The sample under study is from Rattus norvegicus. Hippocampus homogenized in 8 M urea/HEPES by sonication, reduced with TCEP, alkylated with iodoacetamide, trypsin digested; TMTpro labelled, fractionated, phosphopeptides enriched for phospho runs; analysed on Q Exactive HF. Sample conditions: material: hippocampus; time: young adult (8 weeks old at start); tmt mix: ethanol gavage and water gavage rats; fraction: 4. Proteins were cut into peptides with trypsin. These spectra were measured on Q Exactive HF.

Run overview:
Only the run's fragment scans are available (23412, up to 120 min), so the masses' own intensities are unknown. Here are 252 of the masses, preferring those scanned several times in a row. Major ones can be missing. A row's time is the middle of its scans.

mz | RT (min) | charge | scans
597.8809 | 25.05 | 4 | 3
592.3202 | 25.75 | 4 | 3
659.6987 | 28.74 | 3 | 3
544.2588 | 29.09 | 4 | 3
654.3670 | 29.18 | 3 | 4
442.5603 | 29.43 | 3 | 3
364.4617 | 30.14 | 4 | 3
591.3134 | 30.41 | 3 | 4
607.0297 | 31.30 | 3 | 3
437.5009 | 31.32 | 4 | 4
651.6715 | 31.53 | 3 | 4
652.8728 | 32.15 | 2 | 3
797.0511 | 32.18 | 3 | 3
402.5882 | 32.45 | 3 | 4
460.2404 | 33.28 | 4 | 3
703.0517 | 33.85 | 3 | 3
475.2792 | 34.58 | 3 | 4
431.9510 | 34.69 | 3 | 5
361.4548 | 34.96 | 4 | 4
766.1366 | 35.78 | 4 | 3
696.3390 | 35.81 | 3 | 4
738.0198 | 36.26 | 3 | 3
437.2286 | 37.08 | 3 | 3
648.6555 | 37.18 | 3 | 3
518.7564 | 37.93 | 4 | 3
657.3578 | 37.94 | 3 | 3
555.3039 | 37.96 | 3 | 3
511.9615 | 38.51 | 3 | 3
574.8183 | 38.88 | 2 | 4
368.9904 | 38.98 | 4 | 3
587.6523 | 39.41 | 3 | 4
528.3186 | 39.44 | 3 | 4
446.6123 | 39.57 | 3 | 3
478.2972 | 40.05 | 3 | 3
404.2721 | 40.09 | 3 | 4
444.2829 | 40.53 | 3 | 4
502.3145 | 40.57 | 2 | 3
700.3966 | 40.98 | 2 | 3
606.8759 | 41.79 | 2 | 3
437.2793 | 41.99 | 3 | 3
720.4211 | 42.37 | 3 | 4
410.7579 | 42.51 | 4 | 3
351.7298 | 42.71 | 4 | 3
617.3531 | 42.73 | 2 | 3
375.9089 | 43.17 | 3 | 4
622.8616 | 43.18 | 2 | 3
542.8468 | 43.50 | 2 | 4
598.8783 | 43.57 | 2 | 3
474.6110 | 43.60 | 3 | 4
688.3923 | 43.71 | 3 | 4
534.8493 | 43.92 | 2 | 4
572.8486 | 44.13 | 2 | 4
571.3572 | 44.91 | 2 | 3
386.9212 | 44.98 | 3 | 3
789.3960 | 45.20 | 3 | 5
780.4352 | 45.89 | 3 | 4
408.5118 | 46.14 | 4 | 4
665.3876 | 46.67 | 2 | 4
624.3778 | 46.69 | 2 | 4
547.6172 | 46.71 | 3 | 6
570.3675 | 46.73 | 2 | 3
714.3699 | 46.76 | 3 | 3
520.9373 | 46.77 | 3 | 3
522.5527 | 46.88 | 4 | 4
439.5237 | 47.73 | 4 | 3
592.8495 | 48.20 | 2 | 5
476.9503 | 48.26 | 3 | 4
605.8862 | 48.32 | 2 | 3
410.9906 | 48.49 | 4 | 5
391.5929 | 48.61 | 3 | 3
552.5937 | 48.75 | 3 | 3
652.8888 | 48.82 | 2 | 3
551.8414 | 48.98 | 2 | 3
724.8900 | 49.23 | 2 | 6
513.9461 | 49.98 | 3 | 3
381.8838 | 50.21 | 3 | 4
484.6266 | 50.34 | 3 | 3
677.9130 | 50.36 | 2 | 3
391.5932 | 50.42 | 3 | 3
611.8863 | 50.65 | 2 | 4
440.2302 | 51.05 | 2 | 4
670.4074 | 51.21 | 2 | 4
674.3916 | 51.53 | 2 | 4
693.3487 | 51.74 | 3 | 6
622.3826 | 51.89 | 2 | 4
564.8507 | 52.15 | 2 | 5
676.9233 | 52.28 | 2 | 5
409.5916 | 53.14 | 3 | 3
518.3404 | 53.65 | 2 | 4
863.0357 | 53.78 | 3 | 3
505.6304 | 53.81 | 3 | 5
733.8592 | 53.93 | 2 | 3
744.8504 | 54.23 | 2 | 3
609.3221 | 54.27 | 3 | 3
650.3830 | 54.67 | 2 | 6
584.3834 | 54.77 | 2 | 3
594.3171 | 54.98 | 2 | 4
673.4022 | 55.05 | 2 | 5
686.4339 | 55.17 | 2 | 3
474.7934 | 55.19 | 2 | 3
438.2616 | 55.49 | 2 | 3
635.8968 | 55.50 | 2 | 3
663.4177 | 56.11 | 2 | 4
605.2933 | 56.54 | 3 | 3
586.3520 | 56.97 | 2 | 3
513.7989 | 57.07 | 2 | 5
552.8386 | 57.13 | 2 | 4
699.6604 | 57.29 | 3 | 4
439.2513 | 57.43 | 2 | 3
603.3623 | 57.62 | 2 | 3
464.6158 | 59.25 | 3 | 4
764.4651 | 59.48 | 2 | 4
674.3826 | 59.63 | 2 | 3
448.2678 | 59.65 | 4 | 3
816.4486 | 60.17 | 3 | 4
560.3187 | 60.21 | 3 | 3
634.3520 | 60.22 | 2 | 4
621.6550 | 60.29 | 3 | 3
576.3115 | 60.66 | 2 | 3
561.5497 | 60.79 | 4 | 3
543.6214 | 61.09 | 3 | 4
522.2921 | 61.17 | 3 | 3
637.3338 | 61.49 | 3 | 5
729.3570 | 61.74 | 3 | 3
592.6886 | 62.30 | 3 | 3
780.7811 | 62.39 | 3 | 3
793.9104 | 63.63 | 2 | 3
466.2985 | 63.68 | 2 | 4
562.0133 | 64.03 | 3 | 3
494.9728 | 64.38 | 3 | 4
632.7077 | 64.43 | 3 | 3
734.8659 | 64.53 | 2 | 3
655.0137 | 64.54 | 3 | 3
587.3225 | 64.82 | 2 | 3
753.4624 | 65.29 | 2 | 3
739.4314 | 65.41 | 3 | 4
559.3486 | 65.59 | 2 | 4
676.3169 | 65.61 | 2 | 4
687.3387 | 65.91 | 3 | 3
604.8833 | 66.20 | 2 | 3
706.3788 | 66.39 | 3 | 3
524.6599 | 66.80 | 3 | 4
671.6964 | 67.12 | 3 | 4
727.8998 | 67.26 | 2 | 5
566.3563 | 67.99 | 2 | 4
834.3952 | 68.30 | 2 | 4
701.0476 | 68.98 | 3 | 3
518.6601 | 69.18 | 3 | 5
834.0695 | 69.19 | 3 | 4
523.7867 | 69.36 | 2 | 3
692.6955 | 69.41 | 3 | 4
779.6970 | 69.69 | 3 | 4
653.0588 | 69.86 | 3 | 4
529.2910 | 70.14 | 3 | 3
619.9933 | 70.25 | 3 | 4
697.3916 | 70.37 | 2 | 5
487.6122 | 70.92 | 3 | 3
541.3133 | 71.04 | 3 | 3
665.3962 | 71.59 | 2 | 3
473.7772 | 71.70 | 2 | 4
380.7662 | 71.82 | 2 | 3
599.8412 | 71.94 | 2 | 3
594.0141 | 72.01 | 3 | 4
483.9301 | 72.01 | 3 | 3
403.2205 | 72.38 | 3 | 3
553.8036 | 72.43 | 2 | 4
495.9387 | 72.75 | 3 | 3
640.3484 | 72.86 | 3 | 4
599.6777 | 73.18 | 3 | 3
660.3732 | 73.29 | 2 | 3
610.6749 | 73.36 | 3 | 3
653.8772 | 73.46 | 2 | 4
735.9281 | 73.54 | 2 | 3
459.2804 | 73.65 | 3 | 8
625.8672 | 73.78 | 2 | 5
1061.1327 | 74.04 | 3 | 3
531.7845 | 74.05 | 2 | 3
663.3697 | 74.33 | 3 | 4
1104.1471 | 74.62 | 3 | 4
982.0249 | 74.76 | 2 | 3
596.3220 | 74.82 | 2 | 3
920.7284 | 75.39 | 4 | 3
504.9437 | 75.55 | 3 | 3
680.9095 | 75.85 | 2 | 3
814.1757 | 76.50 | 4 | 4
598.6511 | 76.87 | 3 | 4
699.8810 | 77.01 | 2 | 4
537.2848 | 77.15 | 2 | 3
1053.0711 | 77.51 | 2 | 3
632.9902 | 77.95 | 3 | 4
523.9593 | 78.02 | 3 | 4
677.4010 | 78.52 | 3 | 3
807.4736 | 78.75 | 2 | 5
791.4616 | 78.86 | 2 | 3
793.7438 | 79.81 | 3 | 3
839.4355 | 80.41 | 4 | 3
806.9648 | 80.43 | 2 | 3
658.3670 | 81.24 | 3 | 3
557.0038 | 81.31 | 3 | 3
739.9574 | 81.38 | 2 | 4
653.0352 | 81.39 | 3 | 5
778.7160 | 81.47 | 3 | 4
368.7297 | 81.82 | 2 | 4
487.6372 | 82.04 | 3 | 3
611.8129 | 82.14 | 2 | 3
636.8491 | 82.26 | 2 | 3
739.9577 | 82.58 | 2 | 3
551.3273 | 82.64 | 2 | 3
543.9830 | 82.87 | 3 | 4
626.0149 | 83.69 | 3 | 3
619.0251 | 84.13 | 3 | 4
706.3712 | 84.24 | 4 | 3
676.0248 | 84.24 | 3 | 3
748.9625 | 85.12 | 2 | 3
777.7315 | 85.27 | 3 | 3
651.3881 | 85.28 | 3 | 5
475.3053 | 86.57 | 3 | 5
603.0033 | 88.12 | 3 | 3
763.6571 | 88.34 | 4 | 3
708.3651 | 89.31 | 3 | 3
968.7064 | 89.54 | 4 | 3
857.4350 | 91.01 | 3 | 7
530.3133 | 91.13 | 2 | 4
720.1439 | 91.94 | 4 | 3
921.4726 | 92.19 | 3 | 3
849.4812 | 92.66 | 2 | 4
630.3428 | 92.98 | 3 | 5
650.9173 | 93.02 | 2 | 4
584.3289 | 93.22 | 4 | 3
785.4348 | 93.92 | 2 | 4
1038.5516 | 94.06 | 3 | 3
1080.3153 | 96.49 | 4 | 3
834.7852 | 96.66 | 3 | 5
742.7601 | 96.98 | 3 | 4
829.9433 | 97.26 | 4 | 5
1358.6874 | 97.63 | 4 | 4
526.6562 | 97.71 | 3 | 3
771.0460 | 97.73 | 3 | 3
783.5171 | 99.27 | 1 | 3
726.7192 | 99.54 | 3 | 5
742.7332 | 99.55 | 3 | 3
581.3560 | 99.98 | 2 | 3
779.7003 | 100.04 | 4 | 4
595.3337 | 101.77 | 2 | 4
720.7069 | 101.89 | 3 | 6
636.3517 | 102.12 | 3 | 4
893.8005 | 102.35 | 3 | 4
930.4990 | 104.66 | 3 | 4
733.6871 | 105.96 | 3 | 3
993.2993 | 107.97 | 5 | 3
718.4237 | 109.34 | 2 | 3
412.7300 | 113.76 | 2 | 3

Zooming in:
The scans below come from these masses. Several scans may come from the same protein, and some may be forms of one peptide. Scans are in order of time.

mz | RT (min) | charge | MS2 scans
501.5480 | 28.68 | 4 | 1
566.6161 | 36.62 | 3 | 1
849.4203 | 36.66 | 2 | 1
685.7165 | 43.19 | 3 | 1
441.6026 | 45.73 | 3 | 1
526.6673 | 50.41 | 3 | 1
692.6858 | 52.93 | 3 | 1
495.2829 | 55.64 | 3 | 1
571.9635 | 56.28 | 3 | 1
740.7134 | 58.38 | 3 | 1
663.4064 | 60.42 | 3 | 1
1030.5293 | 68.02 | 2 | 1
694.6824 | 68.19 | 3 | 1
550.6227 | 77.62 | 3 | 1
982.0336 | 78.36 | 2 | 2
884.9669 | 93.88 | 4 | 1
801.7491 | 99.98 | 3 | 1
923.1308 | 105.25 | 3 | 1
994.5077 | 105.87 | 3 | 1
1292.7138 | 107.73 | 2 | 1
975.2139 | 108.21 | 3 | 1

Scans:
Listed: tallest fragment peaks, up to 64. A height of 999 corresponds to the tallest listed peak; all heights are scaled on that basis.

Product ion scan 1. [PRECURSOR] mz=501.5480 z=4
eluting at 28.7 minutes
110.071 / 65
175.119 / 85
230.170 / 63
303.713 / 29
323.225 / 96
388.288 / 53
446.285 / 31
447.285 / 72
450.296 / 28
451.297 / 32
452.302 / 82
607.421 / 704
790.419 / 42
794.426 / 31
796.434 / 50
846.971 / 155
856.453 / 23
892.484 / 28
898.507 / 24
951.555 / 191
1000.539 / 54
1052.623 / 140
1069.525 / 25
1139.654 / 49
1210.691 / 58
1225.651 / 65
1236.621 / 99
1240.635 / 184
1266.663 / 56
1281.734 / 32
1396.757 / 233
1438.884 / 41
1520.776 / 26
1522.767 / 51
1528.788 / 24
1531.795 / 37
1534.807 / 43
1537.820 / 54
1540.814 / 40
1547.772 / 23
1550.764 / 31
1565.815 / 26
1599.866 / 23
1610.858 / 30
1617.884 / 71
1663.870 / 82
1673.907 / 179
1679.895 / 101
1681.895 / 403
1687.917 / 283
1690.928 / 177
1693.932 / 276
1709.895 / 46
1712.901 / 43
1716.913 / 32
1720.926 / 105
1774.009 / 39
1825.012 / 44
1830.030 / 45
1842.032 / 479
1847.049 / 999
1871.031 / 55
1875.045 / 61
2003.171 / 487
Explained peaks: 175.119 y1, 607.421 y2, 951.555 y6, 1266.663 y9, 1052.623 b4, 1139.654 b5, 1210.691 b6, 1281.734 b7, 1396.757 b8, 2003.171 prec
Matches:
- [+304.2071]-K[+304.2071]AEDSAADK[+304.2071]R	confident

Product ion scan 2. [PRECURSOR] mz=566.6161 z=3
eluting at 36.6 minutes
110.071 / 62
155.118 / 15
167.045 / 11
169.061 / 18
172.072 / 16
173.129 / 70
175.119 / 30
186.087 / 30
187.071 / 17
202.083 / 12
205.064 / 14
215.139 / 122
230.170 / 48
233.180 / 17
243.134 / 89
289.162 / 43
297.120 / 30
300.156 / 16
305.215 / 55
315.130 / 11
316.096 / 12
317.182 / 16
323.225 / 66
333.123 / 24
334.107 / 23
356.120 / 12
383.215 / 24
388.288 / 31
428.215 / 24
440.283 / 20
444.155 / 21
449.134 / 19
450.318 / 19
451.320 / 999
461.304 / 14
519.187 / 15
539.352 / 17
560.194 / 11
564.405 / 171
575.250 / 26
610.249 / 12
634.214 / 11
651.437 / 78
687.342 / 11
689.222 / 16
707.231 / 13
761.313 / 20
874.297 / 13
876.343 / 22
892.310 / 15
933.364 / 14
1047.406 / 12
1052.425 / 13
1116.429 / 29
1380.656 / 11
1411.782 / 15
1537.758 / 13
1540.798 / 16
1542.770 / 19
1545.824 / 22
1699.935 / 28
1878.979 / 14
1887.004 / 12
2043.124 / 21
Explained peaks: 451.320 y1, 564.405 y2, 651.437 y3, 243.134 b2, 300.156 b3, 428.215 b4, 575.250 b5, 761.313 b7, 876.343 b8, 933.364 b9, 1047.406 b10, 1116.429 b11-H2O, 215.139 a2, 169.061 EG-H2O internal, 172.072 GN internal, 186.087 GQ internal, 187.071 EG internal, 202.083 NS internal, 205.064 M[+15.9949]G internal, 297.120 EGQ-H2O internal, 315.130 EGQ internal, 316.096 M[+15.9949]GE-H2O internal, 333.123 GQM[+15.9949] internal, 334.107 M[+15.9949]GE internal, 449.134 M[+15.9949]GED internal, 305.215 intact tag
Matches:
- LEGQM[+15.9949]GEDGNSIK[+304.2071]	confident

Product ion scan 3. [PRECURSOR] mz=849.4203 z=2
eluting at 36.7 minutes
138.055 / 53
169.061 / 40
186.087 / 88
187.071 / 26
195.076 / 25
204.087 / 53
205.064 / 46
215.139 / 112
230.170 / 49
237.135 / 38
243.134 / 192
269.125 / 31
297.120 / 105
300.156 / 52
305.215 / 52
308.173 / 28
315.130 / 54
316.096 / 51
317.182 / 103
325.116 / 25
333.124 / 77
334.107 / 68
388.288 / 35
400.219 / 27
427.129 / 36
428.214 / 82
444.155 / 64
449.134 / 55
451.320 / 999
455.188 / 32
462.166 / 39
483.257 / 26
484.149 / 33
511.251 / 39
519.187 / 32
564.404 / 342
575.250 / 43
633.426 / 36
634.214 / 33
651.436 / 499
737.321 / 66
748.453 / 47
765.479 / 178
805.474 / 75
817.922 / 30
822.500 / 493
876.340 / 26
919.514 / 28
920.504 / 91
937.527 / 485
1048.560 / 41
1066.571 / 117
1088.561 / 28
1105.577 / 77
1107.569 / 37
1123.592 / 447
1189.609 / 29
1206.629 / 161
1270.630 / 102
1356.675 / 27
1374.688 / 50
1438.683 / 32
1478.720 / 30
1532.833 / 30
Same neutral mass as scan 2, at another charge and at about the same time. Recurring here: that scan's b2, b3, b4, b5, b8, y1, y2 and y3.
Explained peaks: 451.320 y1, 564.404 y2, 651.436 y3, 765.479 y4, 822.500 y5, 937.527 y6, 1066.571 y7, 1123.592 y8, 1270.630 y9, 243.134 b2, 300.156 b3, 428.214 b4, 575.250 b5, 876.340 b8, 633.426 y3-H2O, 748.453 y4-NH3, 805.474 y5-NH3, 919.514 y6-H2O, 920.504 y6-NH3, 1048.560 y7-H2O, 1105.577 y8-H2O, 1206.629 y9-CH4SO, 1438.683 y11-NH3, 511.251 b5-CH4SO, 215.139 a2, 400.219 a4, 169.061 EG-H2O internal, 186.087 GQ internal, 187.071 EG internal, 205.064 M[+15.9949]G internal, 297.120 EGQ-H2O internal, 315.130 EGQ internal, 316.096 M[+15.9949]GE-H2O internal, 333.124 GQM[+15.9949] internal, 334.107 M[+15.9949]GE internal, 449.134 M[+15.9949]GED internal, 462.166 EGQM[+15.9949] internal, 305.215 intact tag
Matches:
- LEGQM[+15.9949]GEDGNSIK[+304.2071]	confident

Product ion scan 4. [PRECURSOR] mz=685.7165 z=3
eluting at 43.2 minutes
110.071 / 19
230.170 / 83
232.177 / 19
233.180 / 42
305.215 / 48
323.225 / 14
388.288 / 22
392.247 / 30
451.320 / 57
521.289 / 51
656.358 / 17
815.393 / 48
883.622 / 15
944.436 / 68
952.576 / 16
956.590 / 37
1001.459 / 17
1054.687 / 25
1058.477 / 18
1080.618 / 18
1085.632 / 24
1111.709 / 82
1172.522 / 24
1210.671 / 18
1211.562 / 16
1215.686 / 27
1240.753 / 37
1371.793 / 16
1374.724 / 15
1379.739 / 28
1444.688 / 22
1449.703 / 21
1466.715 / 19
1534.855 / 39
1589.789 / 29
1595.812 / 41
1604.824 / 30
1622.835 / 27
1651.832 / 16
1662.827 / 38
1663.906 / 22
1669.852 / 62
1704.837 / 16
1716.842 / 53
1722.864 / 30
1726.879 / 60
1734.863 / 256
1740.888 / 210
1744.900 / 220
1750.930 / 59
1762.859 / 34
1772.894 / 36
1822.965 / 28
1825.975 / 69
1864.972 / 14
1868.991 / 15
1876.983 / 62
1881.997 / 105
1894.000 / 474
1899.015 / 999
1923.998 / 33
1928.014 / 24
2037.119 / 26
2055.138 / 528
Explained peaks: 451.320 y1, 883.622 y2, 1054.687 y4, 1111.709 y5, 1240.753 y6, 1371.793 y7, 1534.855 y8, 1663.906 y9, 392.247 b1, 521.289 b2, 815.393 b4, 944.436 b5, 1001.459 b6, 1058.477 b7, 1172.522 b8, 1604.824 b9, 656.358 a3, 2055.138 prec, 305.215 intact tag
Matches:
- [+304.2071]-SEYMEGGNK[+304.2071]K[+304.2071]	fairly confident

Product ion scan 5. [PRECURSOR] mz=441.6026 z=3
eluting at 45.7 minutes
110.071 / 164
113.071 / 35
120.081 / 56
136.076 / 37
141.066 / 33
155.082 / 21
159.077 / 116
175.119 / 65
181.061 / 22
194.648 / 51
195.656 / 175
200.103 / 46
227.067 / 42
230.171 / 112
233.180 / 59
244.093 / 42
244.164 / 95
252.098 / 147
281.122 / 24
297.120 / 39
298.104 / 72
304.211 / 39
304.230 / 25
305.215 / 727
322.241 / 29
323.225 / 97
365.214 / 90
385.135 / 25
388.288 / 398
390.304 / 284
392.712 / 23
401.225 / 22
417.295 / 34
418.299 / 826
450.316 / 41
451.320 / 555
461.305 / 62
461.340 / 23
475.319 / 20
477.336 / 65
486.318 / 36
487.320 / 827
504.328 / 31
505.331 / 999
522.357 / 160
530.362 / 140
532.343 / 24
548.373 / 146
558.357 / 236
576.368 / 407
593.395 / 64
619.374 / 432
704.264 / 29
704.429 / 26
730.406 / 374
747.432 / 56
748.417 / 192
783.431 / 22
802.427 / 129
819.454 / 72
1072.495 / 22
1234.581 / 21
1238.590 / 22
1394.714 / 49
Explained peaks: 451.320 y1, 522.357 y2, 619.374 y3, 747.432 y4, 418.299 b1, 505.331 b2, 576.368 b3, 704.429 b4, 730.406 y4-NH3, 365.214 y4-H2O 2+, 401.225 y5-NH3 2+, 487.320 b2-H2O, 558.357 b3-H2O, 783.431 b5-H2O, 390.304 a1, 477.336 a2, 548.373 a3, 141.066 SA-H2O internal, 159.077 SA internal, 200.103 AQ internal, 297.120 AQD[-18.0106] internal, 305.215 intact tag
Matches:
- [+304.2071]-ISAQD[-18.0106]AK[+304.2071]	fairly confident

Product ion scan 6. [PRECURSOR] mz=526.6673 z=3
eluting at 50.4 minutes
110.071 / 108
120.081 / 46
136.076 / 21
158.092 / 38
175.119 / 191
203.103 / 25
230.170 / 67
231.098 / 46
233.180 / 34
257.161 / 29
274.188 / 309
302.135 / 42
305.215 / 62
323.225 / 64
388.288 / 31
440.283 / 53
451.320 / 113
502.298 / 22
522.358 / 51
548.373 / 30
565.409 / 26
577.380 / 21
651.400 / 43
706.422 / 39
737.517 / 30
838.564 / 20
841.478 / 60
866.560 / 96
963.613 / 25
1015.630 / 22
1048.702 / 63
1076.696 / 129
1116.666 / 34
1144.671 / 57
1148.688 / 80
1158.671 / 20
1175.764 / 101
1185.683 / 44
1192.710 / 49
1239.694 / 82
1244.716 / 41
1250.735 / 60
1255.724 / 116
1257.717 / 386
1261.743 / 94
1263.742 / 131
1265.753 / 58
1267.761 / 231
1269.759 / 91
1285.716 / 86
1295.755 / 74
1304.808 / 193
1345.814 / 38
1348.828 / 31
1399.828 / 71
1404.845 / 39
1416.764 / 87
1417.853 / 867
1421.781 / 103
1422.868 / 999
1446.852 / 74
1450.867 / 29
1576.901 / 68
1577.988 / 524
Explained peaks: 175.119 y1, 274.188 y2, 502.298 y4, 841.478 y7, 737.517 b1, 866.560 b2, 963.613 b3, 1076.696 b4, 1175.764 b5, 1304.808 b6, 158.092 y1-NH3, 257.161 y2-NH3, 838.564 a2, 1048.702 a4, 1577.988 prec, 305.215 intact tag
Matches:
- [+304.2071]-K[+304.2071]EPIVEVR	confident

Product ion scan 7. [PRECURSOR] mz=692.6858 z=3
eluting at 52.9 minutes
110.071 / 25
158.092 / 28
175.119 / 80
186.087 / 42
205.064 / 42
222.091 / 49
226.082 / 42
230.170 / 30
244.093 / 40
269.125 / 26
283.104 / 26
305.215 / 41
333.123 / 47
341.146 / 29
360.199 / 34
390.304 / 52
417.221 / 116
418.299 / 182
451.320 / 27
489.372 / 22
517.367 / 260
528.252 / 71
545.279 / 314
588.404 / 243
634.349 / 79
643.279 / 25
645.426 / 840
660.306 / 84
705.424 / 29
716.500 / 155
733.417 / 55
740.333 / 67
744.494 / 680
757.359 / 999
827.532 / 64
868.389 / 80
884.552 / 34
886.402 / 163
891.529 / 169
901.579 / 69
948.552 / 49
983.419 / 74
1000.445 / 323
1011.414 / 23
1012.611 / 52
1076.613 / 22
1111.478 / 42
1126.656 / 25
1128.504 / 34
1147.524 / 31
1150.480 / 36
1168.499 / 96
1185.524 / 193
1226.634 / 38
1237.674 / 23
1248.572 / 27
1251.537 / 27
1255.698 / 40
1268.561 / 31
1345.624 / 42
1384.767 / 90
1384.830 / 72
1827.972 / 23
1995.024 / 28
Explained peaks: 175.119 y1, 360.199 y3, 417.221 y4, 545.279 y5, 660.306 y6, 757.359 y7, 886.402 y8, 1000.445 y9, 1128.504 y10, 1185.524 y11, 418.299 b1, 517.367 b2, 588.404 b3, 645.426 b4, 744.494 b5, 891.529 b6, 948.552 b7, 1076.613 b8, 158.092 y1-NH3, 528.252 y5-NH3, 643.279 y6-NH3, 740.333 y7-NH3, 868.389 y8-H2O, 983.419 y9-NH3, 1111.478 y10-NH3, 1168.499 y11-NH3, 1268.561 y12-CH4SO, 827.532 b6-CH4SO, 884.552 b7-CH4SO, 1012.611 b8-CH4SO, 1126.656 b9-CH4SO, 1255.698 b10-CH4SO, 390.304 a1, 489.372 a2, 716.500 a5, 186.087 GQ internal, 205.064 M[+15.9949]G internal, 226.082 NE-H2O internal, 244.093 NE internal, 333.123 M[+15.9949]GQ internal, 341.146 NEP internal, 305.215 intact tag
Matches:
- [+304.2071]-LVAGVM[+15.9949]GQNEPDQGGQR	confident

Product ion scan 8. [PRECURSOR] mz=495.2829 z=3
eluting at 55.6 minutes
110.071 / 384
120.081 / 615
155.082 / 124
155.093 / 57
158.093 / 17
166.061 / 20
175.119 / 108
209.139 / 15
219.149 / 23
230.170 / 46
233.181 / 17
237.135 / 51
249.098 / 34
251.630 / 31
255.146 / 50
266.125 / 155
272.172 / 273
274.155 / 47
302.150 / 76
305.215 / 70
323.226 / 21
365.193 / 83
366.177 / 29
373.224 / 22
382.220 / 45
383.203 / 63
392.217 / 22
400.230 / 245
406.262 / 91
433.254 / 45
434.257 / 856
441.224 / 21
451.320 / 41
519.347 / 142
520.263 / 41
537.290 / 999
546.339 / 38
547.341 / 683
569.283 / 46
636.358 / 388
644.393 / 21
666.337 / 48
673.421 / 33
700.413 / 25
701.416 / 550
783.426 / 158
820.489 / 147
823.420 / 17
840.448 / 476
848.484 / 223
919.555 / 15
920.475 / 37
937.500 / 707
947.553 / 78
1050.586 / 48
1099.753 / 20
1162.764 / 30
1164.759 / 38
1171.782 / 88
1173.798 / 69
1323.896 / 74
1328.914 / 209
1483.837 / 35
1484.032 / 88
Explained peaks: 175.119 y1, 272.172 y2, 400.230 y3, 537.290 y4, 636.358 y5, 783.426 y6, 392.217 y6 2+, 840.448 y7, 937.500 y8, 1050.586 y9, 434.257 b1, 547.341 b2, 644.393 b3, 701.416 b4, 848.484 b5, 947.553 b6, 158.093 y1-NH3, 255.146 y2-NH3, 382.220 y3-H2O, 383.203 y3-NH3, 520.263 y4-NH3, 823.420 y7-NH3, 920.475 y8-NH3, 406.262 a1, 519.347 a2, 673.421 a4, 820.489 a5, 919.555 a6, 1483.837 prec, 155.082 PG internal, 209.139 VH-CO internal, 237.135 VH internal, 266.125 HQ internal, 302.150 PGF internal, 365.193 VHQ internal, 441.224 GFVH internal, 666.337 PGFVHQ internal, 110.071 immonium H, 120.081 immonium F, 305.215 intact tag
Matches:
- [+304.2071]-EIPGFVHQPR	confident

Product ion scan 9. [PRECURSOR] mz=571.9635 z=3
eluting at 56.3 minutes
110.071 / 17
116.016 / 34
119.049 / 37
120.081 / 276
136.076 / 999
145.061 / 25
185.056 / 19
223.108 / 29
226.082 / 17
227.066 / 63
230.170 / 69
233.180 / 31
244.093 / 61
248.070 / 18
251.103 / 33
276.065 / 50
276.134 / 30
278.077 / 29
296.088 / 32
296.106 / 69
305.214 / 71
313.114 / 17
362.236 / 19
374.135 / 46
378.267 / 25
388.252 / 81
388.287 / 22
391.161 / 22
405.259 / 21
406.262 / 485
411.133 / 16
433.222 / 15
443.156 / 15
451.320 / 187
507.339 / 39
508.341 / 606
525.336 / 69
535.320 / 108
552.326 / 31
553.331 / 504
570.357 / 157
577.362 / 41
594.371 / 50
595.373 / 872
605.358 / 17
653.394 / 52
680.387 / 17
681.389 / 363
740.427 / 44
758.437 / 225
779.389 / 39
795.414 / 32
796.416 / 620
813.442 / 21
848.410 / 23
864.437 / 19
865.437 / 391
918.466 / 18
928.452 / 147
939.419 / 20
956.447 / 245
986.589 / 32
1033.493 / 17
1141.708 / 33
Explained peaks: 451.320 y1, 508.341 y2, 595.373 y3, 758.437 y4, 918.466 y5, 1033.493 y6, 406.262 b1, 553.331 b2, 681.389 b3, 796.416 b4, 956.447 b5, 577.362 y3-H2O, 740.427 y4-H2O, 535.320 b2-H2O, 779.389 b4-NH3, 939.419 b5-NH3, 378.267 a1, 525.336 a2, 653.394 a3, 928.452 a5, 145.061 SG internal, 223.108 YS-CO internal, 244.093 QD internal, 248.070 DC[+57.0215]-CO internal, 251.103 YS internal, 276.065 DC[+57.0215] internal, 276.134 FQ internal, 391.161 FQD internal, 411.133 C[+57.0215]YS internal, 120.081 immonium F, 136.076 immonium Y, 305.214 intact tag
Matches:
- [+304.2071]-TFQDC[+57.0215]YSGK[+304.2071]	confident

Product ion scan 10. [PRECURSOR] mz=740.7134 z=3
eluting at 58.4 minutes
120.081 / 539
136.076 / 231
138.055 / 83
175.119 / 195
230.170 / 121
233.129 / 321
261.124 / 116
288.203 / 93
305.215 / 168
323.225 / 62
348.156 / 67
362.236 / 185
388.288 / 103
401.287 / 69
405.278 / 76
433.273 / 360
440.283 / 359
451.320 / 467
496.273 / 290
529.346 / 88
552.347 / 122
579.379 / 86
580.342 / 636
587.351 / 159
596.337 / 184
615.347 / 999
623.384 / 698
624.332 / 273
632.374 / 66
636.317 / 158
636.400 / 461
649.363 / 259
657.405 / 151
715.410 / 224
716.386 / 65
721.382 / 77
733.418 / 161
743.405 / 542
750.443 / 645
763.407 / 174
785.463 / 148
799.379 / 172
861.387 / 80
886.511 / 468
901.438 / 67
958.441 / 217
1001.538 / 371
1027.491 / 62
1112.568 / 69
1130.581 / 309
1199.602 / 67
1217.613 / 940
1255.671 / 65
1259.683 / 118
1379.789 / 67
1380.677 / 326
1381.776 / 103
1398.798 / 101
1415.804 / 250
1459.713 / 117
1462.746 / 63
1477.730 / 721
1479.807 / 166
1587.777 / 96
Explained peaks: 175.119 y1, 288.203 y2, 401.287 y3, 529.346 y4, 657.405 y5, 785.463 y6, 886.511 y7, 1001.538 y8, 1130.581 y9, 1217.613 y10, 1380.677 y11, 1477.730 y12, 615.347 b2, 743.405 b3, 1112.568 y9-H2O, 1199.602 y10-H2O, 1459.713 y12-H2O, 1587.777 y13-H2O, 587.351 a2, 715.410 a3, 233.129 PY-CO internal, 261.124 PY internal, 348.156 PYS internal, 120.081 immonium F, 136.076 immonium Y, 305.215 intact tag
Matches:
- [+304.2071]-FYQPYSEDTQQQIIR	confident

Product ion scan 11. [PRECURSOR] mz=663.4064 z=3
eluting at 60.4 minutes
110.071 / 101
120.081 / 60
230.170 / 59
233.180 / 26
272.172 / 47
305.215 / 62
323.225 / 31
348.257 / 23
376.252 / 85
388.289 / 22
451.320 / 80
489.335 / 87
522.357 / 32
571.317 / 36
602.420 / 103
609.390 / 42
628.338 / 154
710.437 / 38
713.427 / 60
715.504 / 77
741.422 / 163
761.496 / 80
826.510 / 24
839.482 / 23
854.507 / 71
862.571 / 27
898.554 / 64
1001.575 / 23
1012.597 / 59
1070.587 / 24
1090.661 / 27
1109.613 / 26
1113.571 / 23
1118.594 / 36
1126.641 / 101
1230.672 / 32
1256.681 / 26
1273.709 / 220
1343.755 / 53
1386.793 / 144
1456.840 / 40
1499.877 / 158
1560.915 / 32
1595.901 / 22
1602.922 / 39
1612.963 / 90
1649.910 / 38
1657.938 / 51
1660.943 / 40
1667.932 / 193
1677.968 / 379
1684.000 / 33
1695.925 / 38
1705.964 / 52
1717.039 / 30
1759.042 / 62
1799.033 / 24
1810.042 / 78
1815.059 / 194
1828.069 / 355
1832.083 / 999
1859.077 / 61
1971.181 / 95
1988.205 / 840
Explained peaks: 272.172 y2, 761.496 y4, 898.554 y5, 1012.597 y6, 1126.641 y7, 1273.709 y8, 1386.793 y9, 1499.877 y10, 1612.963 y11, 376.252 b1, 489.335 b2, 602.420 b3, 715.504 b4, 862.571 b5, 1090.661 b7, 1717.039 b10, 1109.613 y7-NH3, 1256.681 y8-NH3, 348.257 a1, 1988.205 prec, 110.071 immonium H, 120.081 immonium F, 305.215 intact tag
Matches:
- [+304.2071]-AILIFNNHGK[+304.2071]PR	confident

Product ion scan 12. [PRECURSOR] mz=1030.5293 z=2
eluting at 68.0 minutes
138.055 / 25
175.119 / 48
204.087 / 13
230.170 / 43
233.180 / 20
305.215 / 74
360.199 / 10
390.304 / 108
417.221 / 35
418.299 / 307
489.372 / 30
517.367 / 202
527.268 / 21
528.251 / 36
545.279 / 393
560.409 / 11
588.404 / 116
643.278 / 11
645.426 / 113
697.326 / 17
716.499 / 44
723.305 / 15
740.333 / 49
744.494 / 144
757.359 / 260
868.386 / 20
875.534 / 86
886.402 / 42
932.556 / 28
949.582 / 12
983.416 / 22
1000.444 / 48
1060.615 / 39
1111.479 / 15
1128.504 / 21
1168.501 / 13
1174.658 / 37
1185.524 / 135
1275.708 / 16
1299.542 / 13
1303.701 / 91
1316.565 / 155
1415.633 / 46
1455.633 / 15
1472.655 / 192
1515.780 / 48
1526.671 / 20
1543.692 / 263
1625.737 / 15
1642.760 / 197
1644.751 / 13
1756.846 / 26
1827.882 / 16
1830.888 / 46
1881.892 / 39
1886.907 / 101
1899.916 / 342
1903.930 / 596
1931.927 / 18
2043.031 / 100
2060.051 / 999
Against scan 7, this peptide measures about 15.99 Da lighter. Recurring here: that scan's y3, y4, y5, y7, y8, y9, y10 and y11. Moved by the same mass: that scan's b6 to 875.534, b7 to 932.556, b8 to 1060.615.
Explained peaks: 175.119 y1, 360.199 y3, 417.221 y4, 545.279 y5, 757.359 y7, 886.402 y8, 1000.444 y9, 1128.504 y10, 1185.524 y11, 1316.565 y12, 1415.633 y13, 1472.655 y14, 1543.692 y15, 1642.760 y16, 418.299 b1, 517.367 b2, 588.404 b3, 645.426 b4, 744.494 b5, 875.534 b6, 932.556 b7, 1060.615 b8, 1174.658 b9, 1303.701 b10, 1515.780 b12, 528.251 y5-NH3, 643.278 y6-NH3, 740.333 y7-NH3, 868.386 y8-H2O, 983.416 y9-NH3, 1111.479 y10-NH3, 1168.501 y11-NH3, 1299.542 y12-NH3, 1455.633 y14-NH3, 1526.671 y15-NH3, 1625.737 y16-NH3, 390.304 a1, 489.372 a2, 560.409 a3, 716.499 a5, 1275.708 a10, 2060.051 prec, 305.215 intact tag
Matches:
- [+304.2071]-LVAGVMGQNEPDQGGQR	confident

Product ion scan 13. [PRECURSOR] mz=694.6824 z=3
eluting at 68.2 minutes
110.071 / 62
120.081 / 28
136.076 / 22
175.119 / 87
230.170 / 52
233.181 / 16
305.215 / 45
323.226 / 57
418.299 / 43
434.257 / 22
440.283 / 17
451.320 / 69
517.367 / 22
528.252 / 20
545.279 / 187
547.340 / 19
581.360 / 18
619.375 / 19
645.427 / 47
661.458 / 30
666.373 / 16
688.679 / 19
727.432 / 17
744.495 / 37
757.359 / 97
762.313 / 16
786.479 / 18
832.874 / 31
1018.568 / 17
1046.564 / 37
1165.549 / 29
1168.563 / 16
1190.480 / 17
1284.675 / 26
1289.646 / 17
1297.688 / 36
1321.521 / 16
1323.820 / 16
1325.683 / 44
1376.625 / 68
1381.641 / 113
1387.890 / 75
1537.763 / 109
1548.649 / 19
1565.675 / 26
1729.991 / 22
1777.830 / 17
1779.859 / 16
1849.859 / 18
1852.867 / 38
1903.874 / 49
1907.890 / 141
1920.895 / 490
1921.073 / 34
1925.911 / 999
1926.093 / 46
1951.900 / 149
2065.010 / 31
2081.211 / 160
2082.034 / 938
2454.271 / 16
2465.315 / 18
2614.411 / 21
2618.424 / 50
Compared with scan 12, this peptide measures about 21.98 Da heavier. The peaks in common include that scan's b1, b2, b4, b5, y1, y5 and y7. Moved by the same mass: that scan's b10 to 1325.683, b12 to 1537.763, y15 to 1565.675.
Explained peaks: 175.119 y1, 545.279 y5, 757.359 y7, 1565.675 y15, 832.874 y16 2+, 418.299 b1, 517.367 b2, 645.427 b4, 744.495 b5, 1325.683 b10, 1537.763 b12, 1779.859 b15, 528.252 y5-NH3, 1190.480 y11-NH3, 1321.521 y12-NH3, 1548.649 y15-NH3, 1297.688 a10, 688.679 prec-H2O 3+, 2082.034 prec, 305.215 intact tag
Matches:
- [+304.2071]-LVAGVMGQNEPDQGGQR, carrying a sodium ion in place of a proton (+21.982 Da) at an undetermined site	fairly confident

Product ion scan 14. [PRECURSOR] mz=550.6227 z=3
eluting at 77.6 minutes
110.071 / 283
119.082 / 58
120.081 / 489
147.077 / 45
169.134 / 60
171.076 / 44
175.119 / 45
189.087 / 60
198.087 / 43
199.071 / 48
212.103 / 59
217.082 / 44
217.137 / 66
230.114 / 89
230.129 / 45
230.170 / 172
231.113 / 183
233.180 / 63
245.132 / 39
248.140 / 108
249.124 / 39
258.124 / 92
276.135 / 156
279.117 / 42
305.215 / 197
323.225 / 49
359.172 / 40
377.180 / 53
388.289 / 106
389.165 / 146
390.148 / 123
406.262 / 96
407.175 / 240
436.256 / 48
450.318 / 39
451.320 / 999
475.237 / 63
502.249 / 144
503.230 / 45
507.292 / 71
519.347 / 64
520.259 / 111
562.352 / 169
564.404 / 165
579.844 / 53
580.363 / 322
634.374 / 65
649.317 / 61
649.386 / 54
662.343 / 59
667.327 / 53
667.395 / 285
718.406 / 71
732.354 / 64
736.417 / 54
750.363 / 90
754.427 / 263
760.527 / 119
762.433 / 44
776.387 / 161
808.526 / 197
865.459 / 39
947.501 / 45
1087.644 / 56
Explained peaks: 451.320 y1, 580.363 y2, 667.395 y3, 754.427 y4, 276.135 b2, 407.175 b3, 520.259 b4, 667.327 b5, 562.352 y2-H2O, 649.386 y3-H2O, 736.417 y4-H2O, 865.459 y5-NH3, 258.124 b2-H2O, 389.165 b3-H2O, 390.148 b3-NH3, 502.249 b4-H2O, 503.230 b4-NH3, 649.317 b5-H2O, 750.363 b6-H2O, 248.140 a2, 189.087 SE-CO internal, 199.071 SE-H2O internal, 212.103 TQ-H2O internal, 217.082 SE internal, 217.137 MI-CO internal, 230.114 TQ internal, 231.113 FT-H2O internal, 245.132 MI internal, 249.124 FT internal, 279.117 FM internal, 359.172 FTQ-H2O internal, 377.180 FTQ internal, 120.081 immonium F, 305.215 intact tag
Matches:
- QFMIFTQSSEK[+304.2071]	confident

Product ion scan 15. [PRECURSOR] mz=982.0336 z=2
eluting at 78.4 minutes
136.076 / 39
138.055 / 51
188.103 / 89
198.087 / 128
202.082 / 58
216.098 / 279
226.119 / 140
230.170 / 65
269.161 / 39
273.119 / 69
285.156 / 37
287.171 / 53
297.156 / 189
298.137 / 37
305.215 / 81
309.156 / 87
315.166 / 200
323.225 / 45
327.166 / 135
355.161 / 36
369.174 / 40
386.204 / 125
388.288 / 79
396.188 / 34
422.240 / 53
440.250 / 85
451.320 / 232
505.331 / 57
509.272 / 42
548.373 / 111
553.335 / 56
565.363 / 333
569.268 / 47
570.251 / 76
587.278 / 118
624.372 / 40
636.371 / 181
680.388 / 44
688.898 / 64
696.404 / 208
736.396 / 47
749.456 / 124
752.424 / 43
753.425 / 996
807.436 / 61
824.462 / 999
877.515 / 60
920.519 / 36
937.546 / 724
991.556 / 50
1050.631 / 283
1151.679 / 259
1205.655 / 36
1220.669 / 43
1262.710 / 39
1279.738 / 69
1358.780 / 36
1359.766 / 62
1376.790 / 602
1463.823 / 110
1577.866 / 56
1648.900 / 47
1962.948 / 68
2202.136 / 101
Explained peaks: 451.320 y1, 565.363 y2, 696.404 y3, 753.425 y4, 824.462 y5, 937.546 y6, 1050.631 y7, 1151.679 y8, 1279.738 y9, 1376.790 y10, 688.898 y10 2+, 1463.823 y11, 1577.866 y12, 1648.900 y13, 216.098 b2, 315.166 b3, 386.204 b4, 587.278 b6, 736.396 y4-NH3, 807.436 y5-NH3, 920.519 y6-NH3, 1262.710 y9-NH3, 1358.780 y10-H2O, 1359.766 y10-NH3, 680.388 y10-NH3 2+, 198.087 b2-H2O, 297.156 b3-H2O, 298.137 b3-NH3, 369.174 b4-NH3, 569.268 b6-H2O, 570.251 b6-NH3, 188.103 a2, 287.171 a3, 202.082 NS internal, 226.119 PQ internal, 273.119 ANS internal, 285.156 VAN internal, 309.156 PQT-H2O internal, 327.166 PQT internal, 440.250 PQTL internal, 553.335 PQTLL internal, 624.372 PQTLLA internal, 305.215 intact tag
Matches:
- NTVANSPQTLLAGMNK[+304.2071]	confident

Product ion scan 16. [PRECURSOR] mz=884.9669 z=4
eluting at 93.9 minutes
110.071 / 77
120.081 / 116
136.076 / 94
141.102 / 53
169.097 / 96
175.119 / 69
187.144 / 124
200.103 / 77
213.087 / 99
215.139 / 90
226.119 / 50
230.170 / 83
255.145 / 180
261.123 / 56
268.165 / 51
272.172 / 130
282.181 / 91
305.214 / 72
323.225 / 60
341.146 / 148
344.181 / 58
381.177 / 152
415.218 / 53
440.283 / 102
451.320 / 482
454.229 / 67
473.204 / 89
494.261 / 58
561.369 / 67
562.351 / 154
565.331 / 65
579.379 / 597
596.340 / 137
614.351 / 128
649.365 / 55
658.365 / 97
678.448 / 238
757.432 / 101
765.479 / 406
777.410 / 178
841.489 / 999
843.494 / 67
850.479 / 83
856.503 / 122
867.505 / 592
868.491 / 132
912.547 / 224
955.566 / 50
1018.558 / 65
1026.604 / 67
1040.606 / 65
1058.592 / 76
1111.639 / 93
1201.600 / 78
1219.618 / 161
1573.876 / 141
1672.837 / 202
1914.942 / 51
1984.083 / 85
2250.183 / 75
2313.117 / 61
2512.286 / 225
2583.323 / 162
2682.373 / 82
Explained peaks: 451.320 y1, 579.379 y2, 678.448 y3, 765.479 y4, 912.547 y5, 1040.606 y6, 1111.639 y7, 1219.618 b8, 1672.837 b12, 2313.117 b18, 561.369 y2-H2O, 562.351 y2-NH3, 1201.600 b8-H2O, 1914.942 b14-H2O, 282.181 PAI internal, 341.146 PQD internal, 381.177 PDPA internal, 454.229 PQDL internal, 473.204 PYPD internal, 494.261 PDPAI internal, 120.081 immonium F, 136.076 immonium Y, 305.214 intact tag
Matches:
- [+304.2071]-TLEAYYSSPQDLPYPDPAIAQFSVQK[+304.2071]	fairly confident

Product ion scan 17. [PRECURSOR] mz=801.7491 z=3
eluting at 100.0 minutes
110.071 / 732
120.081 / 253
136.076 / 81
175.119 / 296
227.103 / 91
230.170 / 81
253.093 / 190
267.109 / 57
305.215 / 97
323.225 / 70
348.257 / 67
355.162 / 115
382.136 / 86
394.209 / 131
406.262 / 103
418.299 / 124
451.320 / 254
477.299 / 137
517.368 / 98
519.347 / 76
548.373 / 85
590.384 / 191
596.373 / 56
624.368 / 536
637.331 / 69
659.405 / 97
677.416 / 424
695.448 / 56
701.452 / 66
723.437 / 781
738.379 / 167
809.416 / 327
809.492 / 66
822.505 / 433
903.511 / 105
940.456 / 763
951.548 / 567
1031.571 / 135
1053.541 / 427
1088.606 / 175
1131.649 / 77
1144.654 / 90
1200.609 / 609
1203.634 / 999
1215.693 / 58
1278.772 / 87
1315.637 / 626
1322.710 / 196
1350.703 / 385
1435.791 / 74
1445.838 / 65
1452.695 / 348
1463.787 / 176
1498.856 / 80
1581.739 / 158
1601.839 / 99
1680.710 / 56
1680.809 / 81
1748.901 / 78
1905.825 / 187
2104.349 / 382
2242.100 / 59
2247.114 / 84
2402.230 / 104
Explained peaks: 175.119 y1, 637.331 y5, 738.379 y6, 809.416 y7, 940.456 y8, 1053.541 y9, 1200.609 y10, 1315.637 y11, 1452.695 y12, 1581.739 y13, 1680.809 y14, 406.262 b1, 477.299 b2, 624.368 b3, 723.437 b4, 822.505 b5, 951.548 b6, 1088.606 b7, 1203.634 b8, 1350.703 b9, 1463.787 b10, 1748.901 b13-H2O, 596.373 a3, 1322.710 a9, 1435.791 a10, 253.093 HD internal, 267.109 EH internal, 382.136 EHD internal, 110.071 immonium H, 120.081 immonium F, 136.076 immonium Y, 305.215 intact tag
Matches:
- [+304.2071]-TAFVVEHDFIMATYLADR	confident

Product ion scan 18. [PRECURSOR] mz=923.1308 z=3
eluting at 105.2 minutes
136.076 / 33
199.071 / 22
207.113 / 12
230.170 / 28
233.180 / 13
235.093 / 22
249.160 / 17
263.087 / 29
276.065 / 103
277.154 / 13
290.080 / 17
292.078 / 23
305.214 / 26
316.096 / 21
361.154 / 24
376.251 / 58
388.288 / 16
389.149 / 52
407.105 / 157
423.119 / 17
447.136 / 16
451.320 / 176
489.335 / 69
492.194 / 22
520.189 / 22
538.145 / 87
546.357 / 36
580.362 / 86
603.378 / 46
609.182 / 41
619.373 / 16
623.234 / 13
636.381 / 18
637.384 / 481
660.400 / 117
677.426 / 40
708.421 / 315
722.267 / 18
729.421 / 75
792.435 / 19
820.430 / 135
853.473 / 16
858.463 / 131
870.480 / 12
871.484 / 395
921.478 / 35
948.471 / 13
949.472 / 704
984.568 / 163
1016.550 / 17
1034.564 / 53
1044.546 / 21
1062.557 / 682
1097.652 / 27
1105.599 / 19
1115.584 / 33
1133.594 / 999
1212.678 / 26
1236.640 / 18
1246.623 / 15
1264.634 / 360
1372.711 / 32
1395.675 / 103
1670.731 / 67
Explained peaks: 451.320 y1, 580.362 y2, 637.384 y3, 708.421 y4, 871.484 y5, 984.568 y6, 1097.652 y7, 1212.678 y8, 1372.711 y9, 376.251 b1, 489.335 b2, 546.357 b3, 603.378 b4, 660.400 b5, 820.430 b6, 949.472 b7, 1062.557 b8, 1133.594 b9, 1264.634 b10, 1395.675 b11, 1670.731 b13, 619.373 y3-H2O, 853.473 y5-H2O, 1044.546 b8-H2O, 1115.584 b9-H2O, 1246.623 b10-H2O, 792.435 a6, 921.478 a7, 1034.564 a8, 1105.599 a9, 1236.640 a10, 235.093 MM-CO internal, 249.160 IY-CO internal, 263.087 MM internal, 276.065 C[+57.0215]D internal, 277.154 IY internal, 290.080 C[+57.0215]E internal, 292.078 MC[+57.0215] internal, 389.149 C[+57.0215]DI internal, 407.105 MC[+57.0215]D internal, 423.119 MMC[+57.0215] internal, 520.189 MC[+57.0215]DI internal, 538.145 MMC[+57.0215]D internal, 136.076 immonium Y, 305.214 intact tag
Matches:
- [+304.2071]-ALGGGC[+57.0215]ELAMMC[+57.0215]DIIYAGEK[+304.2071]	confident

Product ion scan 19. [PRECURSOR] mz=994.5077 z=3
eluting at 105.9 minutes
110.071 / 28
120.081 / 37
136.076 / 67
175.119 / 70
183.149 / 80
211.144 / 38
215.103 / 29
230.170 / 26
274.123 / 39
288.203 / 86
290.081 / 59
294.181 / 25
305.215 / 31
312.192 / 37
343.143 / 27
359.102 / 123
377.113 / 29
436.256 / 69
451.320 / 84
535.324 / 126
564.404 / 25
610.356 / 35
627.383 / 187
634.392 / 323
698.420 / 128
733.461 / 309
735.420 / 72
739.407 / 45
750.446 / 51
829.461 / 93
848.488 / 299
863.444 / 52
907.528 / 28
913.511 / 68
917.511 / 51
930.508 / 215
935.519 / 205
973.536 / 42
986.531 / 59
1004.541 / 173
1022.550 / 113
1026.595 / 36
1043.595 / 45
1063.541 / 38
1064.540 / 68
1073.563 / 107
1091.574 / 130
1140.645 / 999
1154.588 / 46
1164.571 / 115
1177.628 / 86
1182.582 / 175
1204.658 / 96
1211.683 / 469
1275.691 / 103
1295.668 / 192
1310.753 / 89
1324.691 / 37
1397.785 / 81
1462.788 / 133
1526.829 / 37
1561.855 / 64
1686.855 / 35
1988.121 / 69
Explained peaks: 175.119 y1, 288.203 y2, 627.383 y5, 698.420 y6, 829.461 y7, 930.508 y8, 1043.595 y9, 1140.645 y10, 1211.683 y11, 1310.753 y12, 1397.785 y13, 1526.829 y14, 1686.855 y15, 436.256 b1, 535.324 b2, 634.392 b3, 733.461 b4, 848.488 b5, 935.519 b6, 1022.550 b7, 1182.582 b8, 1295.668 b9, 610.356 y5-NH3, 917.511 b6-H2O, 1004.541 b7-H2O, 1164.571 b8-H2O, 907.528 a6, 1154.588 a8, 183.149 PI-CO internal, 211.144 PI internal, 215.103 VD internal, 274.123 C[+57.0215]L internal, 290.081 C[+57.0215]E internal, 294.181 PIT-H2O internal, 312.192 PIT internal, 359.102 C[+57.0215]ES-H2O internal, 377.113 C[+57.0215]ES internal, 305.215 intact tag
Matches:
- [+304.2071]-MVVVDSSC[+57.0215]LC[+57.0215]ESVAPITMAPIEIR	confident

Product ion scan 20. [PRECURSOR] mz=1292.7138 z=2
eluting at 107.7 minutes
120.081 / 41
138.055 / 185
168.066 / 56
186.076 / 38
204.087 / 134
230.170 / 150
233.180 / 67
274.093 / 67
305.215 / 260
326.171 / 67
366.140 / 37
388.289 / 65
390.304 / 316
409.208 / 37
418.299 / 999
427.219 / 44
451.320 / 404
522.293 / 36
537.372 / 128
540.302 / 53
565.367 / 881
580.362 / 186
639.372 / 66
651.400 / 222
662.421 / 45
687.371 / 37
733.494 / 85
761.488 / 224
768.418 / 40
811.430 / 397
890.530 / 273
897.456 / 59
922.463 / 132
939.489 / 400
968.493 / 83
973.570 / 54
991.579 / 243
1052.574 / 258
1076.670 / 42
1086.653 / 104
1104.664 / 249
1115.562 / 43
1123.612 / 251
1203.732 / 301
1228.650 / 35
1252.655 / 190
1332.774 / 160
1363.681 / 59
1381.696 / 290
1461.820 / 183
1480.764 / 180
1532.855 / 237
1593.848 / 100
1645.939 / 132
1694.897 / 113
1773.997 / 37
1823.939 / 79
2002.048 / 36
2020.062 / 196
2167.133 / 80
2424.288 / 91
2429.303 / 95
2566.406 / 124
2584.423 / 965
Explained peaks: 451.320 y1, 580.362 y2, 651.400 y3, 811.430 y4, 939.489 y5, 1052.574 y6, 1123.612 y7, 1252.655 y8, 1381.696 y9, 1480.764 y10, 1593.848 y11, 1694.897 y12, 1823.939 y13, 2020.062 y15, 2167.133 y16, 418.299 b1, 565.367 b2, 662.421 b3, 761.488 b4, 890.530 b5, 991.579 b6, 1104.664 b7, 1203.732 b8, 1332.774 b9, 1461.820 b10, 1532.855 b11, 1645.939 b12, 1773.997 b13, 922.463 y5-NH3, 1363.681 y9-H2O, 2002.048 y15-H2O, 973.570 b6-H2O, 1086.653 b7-H2O, 390.304 a1, 537.372 a2, 733.494 a4, 1076.670 a7, 2584.423 prec, 326.171 PVE internal, 427.219 PVET internal, 540.302 PVETL internal, 639.372 PVETLV internal, 120.081 immonium F, 305.215 intact tag
Matches:
- [+304.2071]-IFPVETLVEEAIQC[+57.0215]AEK[+304.2071]	confident

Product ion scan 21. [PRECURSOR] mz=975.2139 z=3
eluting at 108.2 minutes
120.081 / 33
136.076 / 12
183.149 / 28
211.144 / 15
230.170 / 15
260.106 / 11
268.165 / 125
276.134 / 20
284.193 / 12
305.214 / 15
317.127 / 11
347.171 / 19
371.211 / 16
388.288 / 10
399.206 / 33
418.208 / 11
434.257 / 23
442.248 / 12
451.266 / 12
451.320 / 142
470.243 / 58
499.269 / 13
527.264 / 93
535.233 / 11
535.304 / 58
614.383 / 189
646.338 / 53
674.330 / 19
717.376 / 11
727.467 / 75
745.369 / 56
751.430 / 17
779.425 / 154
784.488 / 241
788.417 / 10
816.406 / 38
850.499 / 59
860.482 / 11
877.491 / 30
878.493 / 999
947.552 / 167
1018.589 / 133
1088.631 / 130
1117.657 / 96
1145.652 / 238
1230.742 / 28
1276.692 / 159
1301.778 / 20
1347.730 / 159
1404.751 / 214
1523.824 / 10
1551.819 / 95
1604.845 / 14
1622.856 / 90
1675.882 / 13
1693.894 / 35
Explained peaks: 451.320 y1, 614.383 y2, 727.467 y3, 784.488 y4, 947.552 y5, 1018.589 y6, 1117.657 y7, 1230.742 y8, 1301.778 y9, 434.257 b1, 535.304 b2, 779.425 b4, 878.493 b5, 1088.631 b7, 1145.652 b8, 1276.692 b9, 1347.730 b10, 1404.751 b11, 1551.819 b12, 1622.856 b13, 1693.894 b14, 860.482 b5-H2O, 1604.845 b13-H2O, 1675.882 b14-H2O, 751.430 a4, 850.499 a5, 1523.824 a12, 183.149 PI-CO internal, 211.144 PI internal, 260.106 GMA internal, 268.165 PIG internal, 276.134 AGF internal, 317.127 GMAG internal, 347.171 AGFA internal, 399.206 PIGM internal, 470.243 PIGMA internal, 527.264 PIGMAG internal, 120.081 immonium F, 136.076 immonium Y, 305.214 intact tag
Matches:
- [+304.2071]-ETPFVPIGMAGFAAIVAYGLYK[+304.2071]	confident

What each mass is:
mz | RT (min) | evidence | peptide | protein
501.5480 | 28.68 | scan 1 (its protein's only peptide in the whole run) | [+304.2071]-K[+304.2071]AEDSAADK[+304.2071]R | Mdn1 (rests on one peptide)
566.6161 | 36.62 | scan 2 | LEGQM[+15.9949]GEDGNSIK[+304.2071] | Ncam1
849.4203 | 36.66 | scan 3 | LEGQM[+15.9949]GEDGNSIK[+304.2071] | Ncam1
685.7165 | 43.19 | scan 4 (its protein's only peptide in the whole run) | [+304.2071]-SEYMEGGNK[+304.2071]K[+304.2071] | Anpep (rests on one peptide)
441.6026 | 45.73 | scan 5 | [+304.2071]-ISAQD[-18.0106]AK[+304.2071] | Echs1
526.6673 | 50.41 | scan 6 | [+304.2071]-K[+304.2071]EPIVEVR | Ncam1
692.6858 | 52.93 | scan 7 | [+304.2071]-LVAGVM[+15.9949]GQNEPDQGGQR | Hsd17b10
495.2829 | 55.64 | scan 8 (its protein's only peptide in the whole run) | [+304.2071]-EIPGFVHQPR | C13h1orf21 (rests on one peptide)
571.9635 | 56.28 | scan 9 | [+304.2071]-TFQDC[+57.0215]YSGK[+304.2071] | Echs1
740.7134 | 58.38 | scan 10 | [+304.2071]-FYQPYSEDTQQQIIR | Ap3s1
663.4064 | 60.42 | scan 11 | [+304.2071]-AILIFNNHGK[+304.2071]PR | Ap3s1
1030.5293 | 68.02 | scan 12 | [+304.2071]-LVAGVMGQNEPDQGGQR | Hsd17b10
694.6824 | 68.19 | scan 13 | [+304.2071]-LVAGVMGQNEPDQGGQR and a sodium ion in place of a proton (+21.982 Da), position not fixed by the fragments | Hsd17b10
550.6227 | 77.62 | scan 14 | QFMIFTQSSEK[+304.2071] | Dcun1d1
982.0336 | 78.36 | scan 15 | NTVANSPQTLLAGMNK[+304.2071] | Abce1
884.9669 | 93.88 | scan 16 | [+304.2071]-TLEAYYSSPQDLPYPDPAIAQFSVQK[+304.2071] | Hspa4
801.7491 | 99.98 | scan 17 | [+304.2071]-TAFVVEHDFIMATYLADR | Abce1
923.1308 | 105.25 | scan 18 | [+304.2071]-ALGGGC[+57.0215]ELAMMC[+57.0215]DIIYAGEK[+304.2071] | Echs1
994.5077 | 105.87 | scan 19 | [+304.2071]-MVVVDSSC[+57.0215]LC[+57.0215]ESVAPITMAPIEIR | Cacna2d3
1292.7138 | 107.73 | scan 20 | [+304.2071]-IFPVETLVEEAIQC[+57.0215]AEK[+304.2071] | Echs1
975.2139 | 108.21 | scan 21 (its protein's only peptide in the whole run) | [+304.2071]-ETPFVPIGMAGFAAIVAYGLYK[+304.2071] | Higd1a (rests on one peptide)

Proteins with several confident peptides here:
- Scans 2, 3 and 6: 2 peptides of Neural cell adhesion molecule 1 (Ncam1, P13596). These scans cover residues 617-629 and 785-792 of its 858 residues.
- Scans 5, 9, 18 and 20: 4 peptides of Enoyl-CoA hydratase, mitochondrial (Echs1, P14604). These scans cover residues 107-115, 138-157, 198-204 and 212-228 of its 290 residues.
- Scans 10 and 11: 2 peptides of AP complex subunit sigma (Ap3s1, B2RZ62). These scans cover residues 4-15 and 19-33 of its 162 residues.
- Scans 15 and 17: 2 peptides of ATP-binding cassette sub-family E member 1 (Abce1, A6IYH8). These scans cover residues 514-531 and 542-557 of its 599 residues.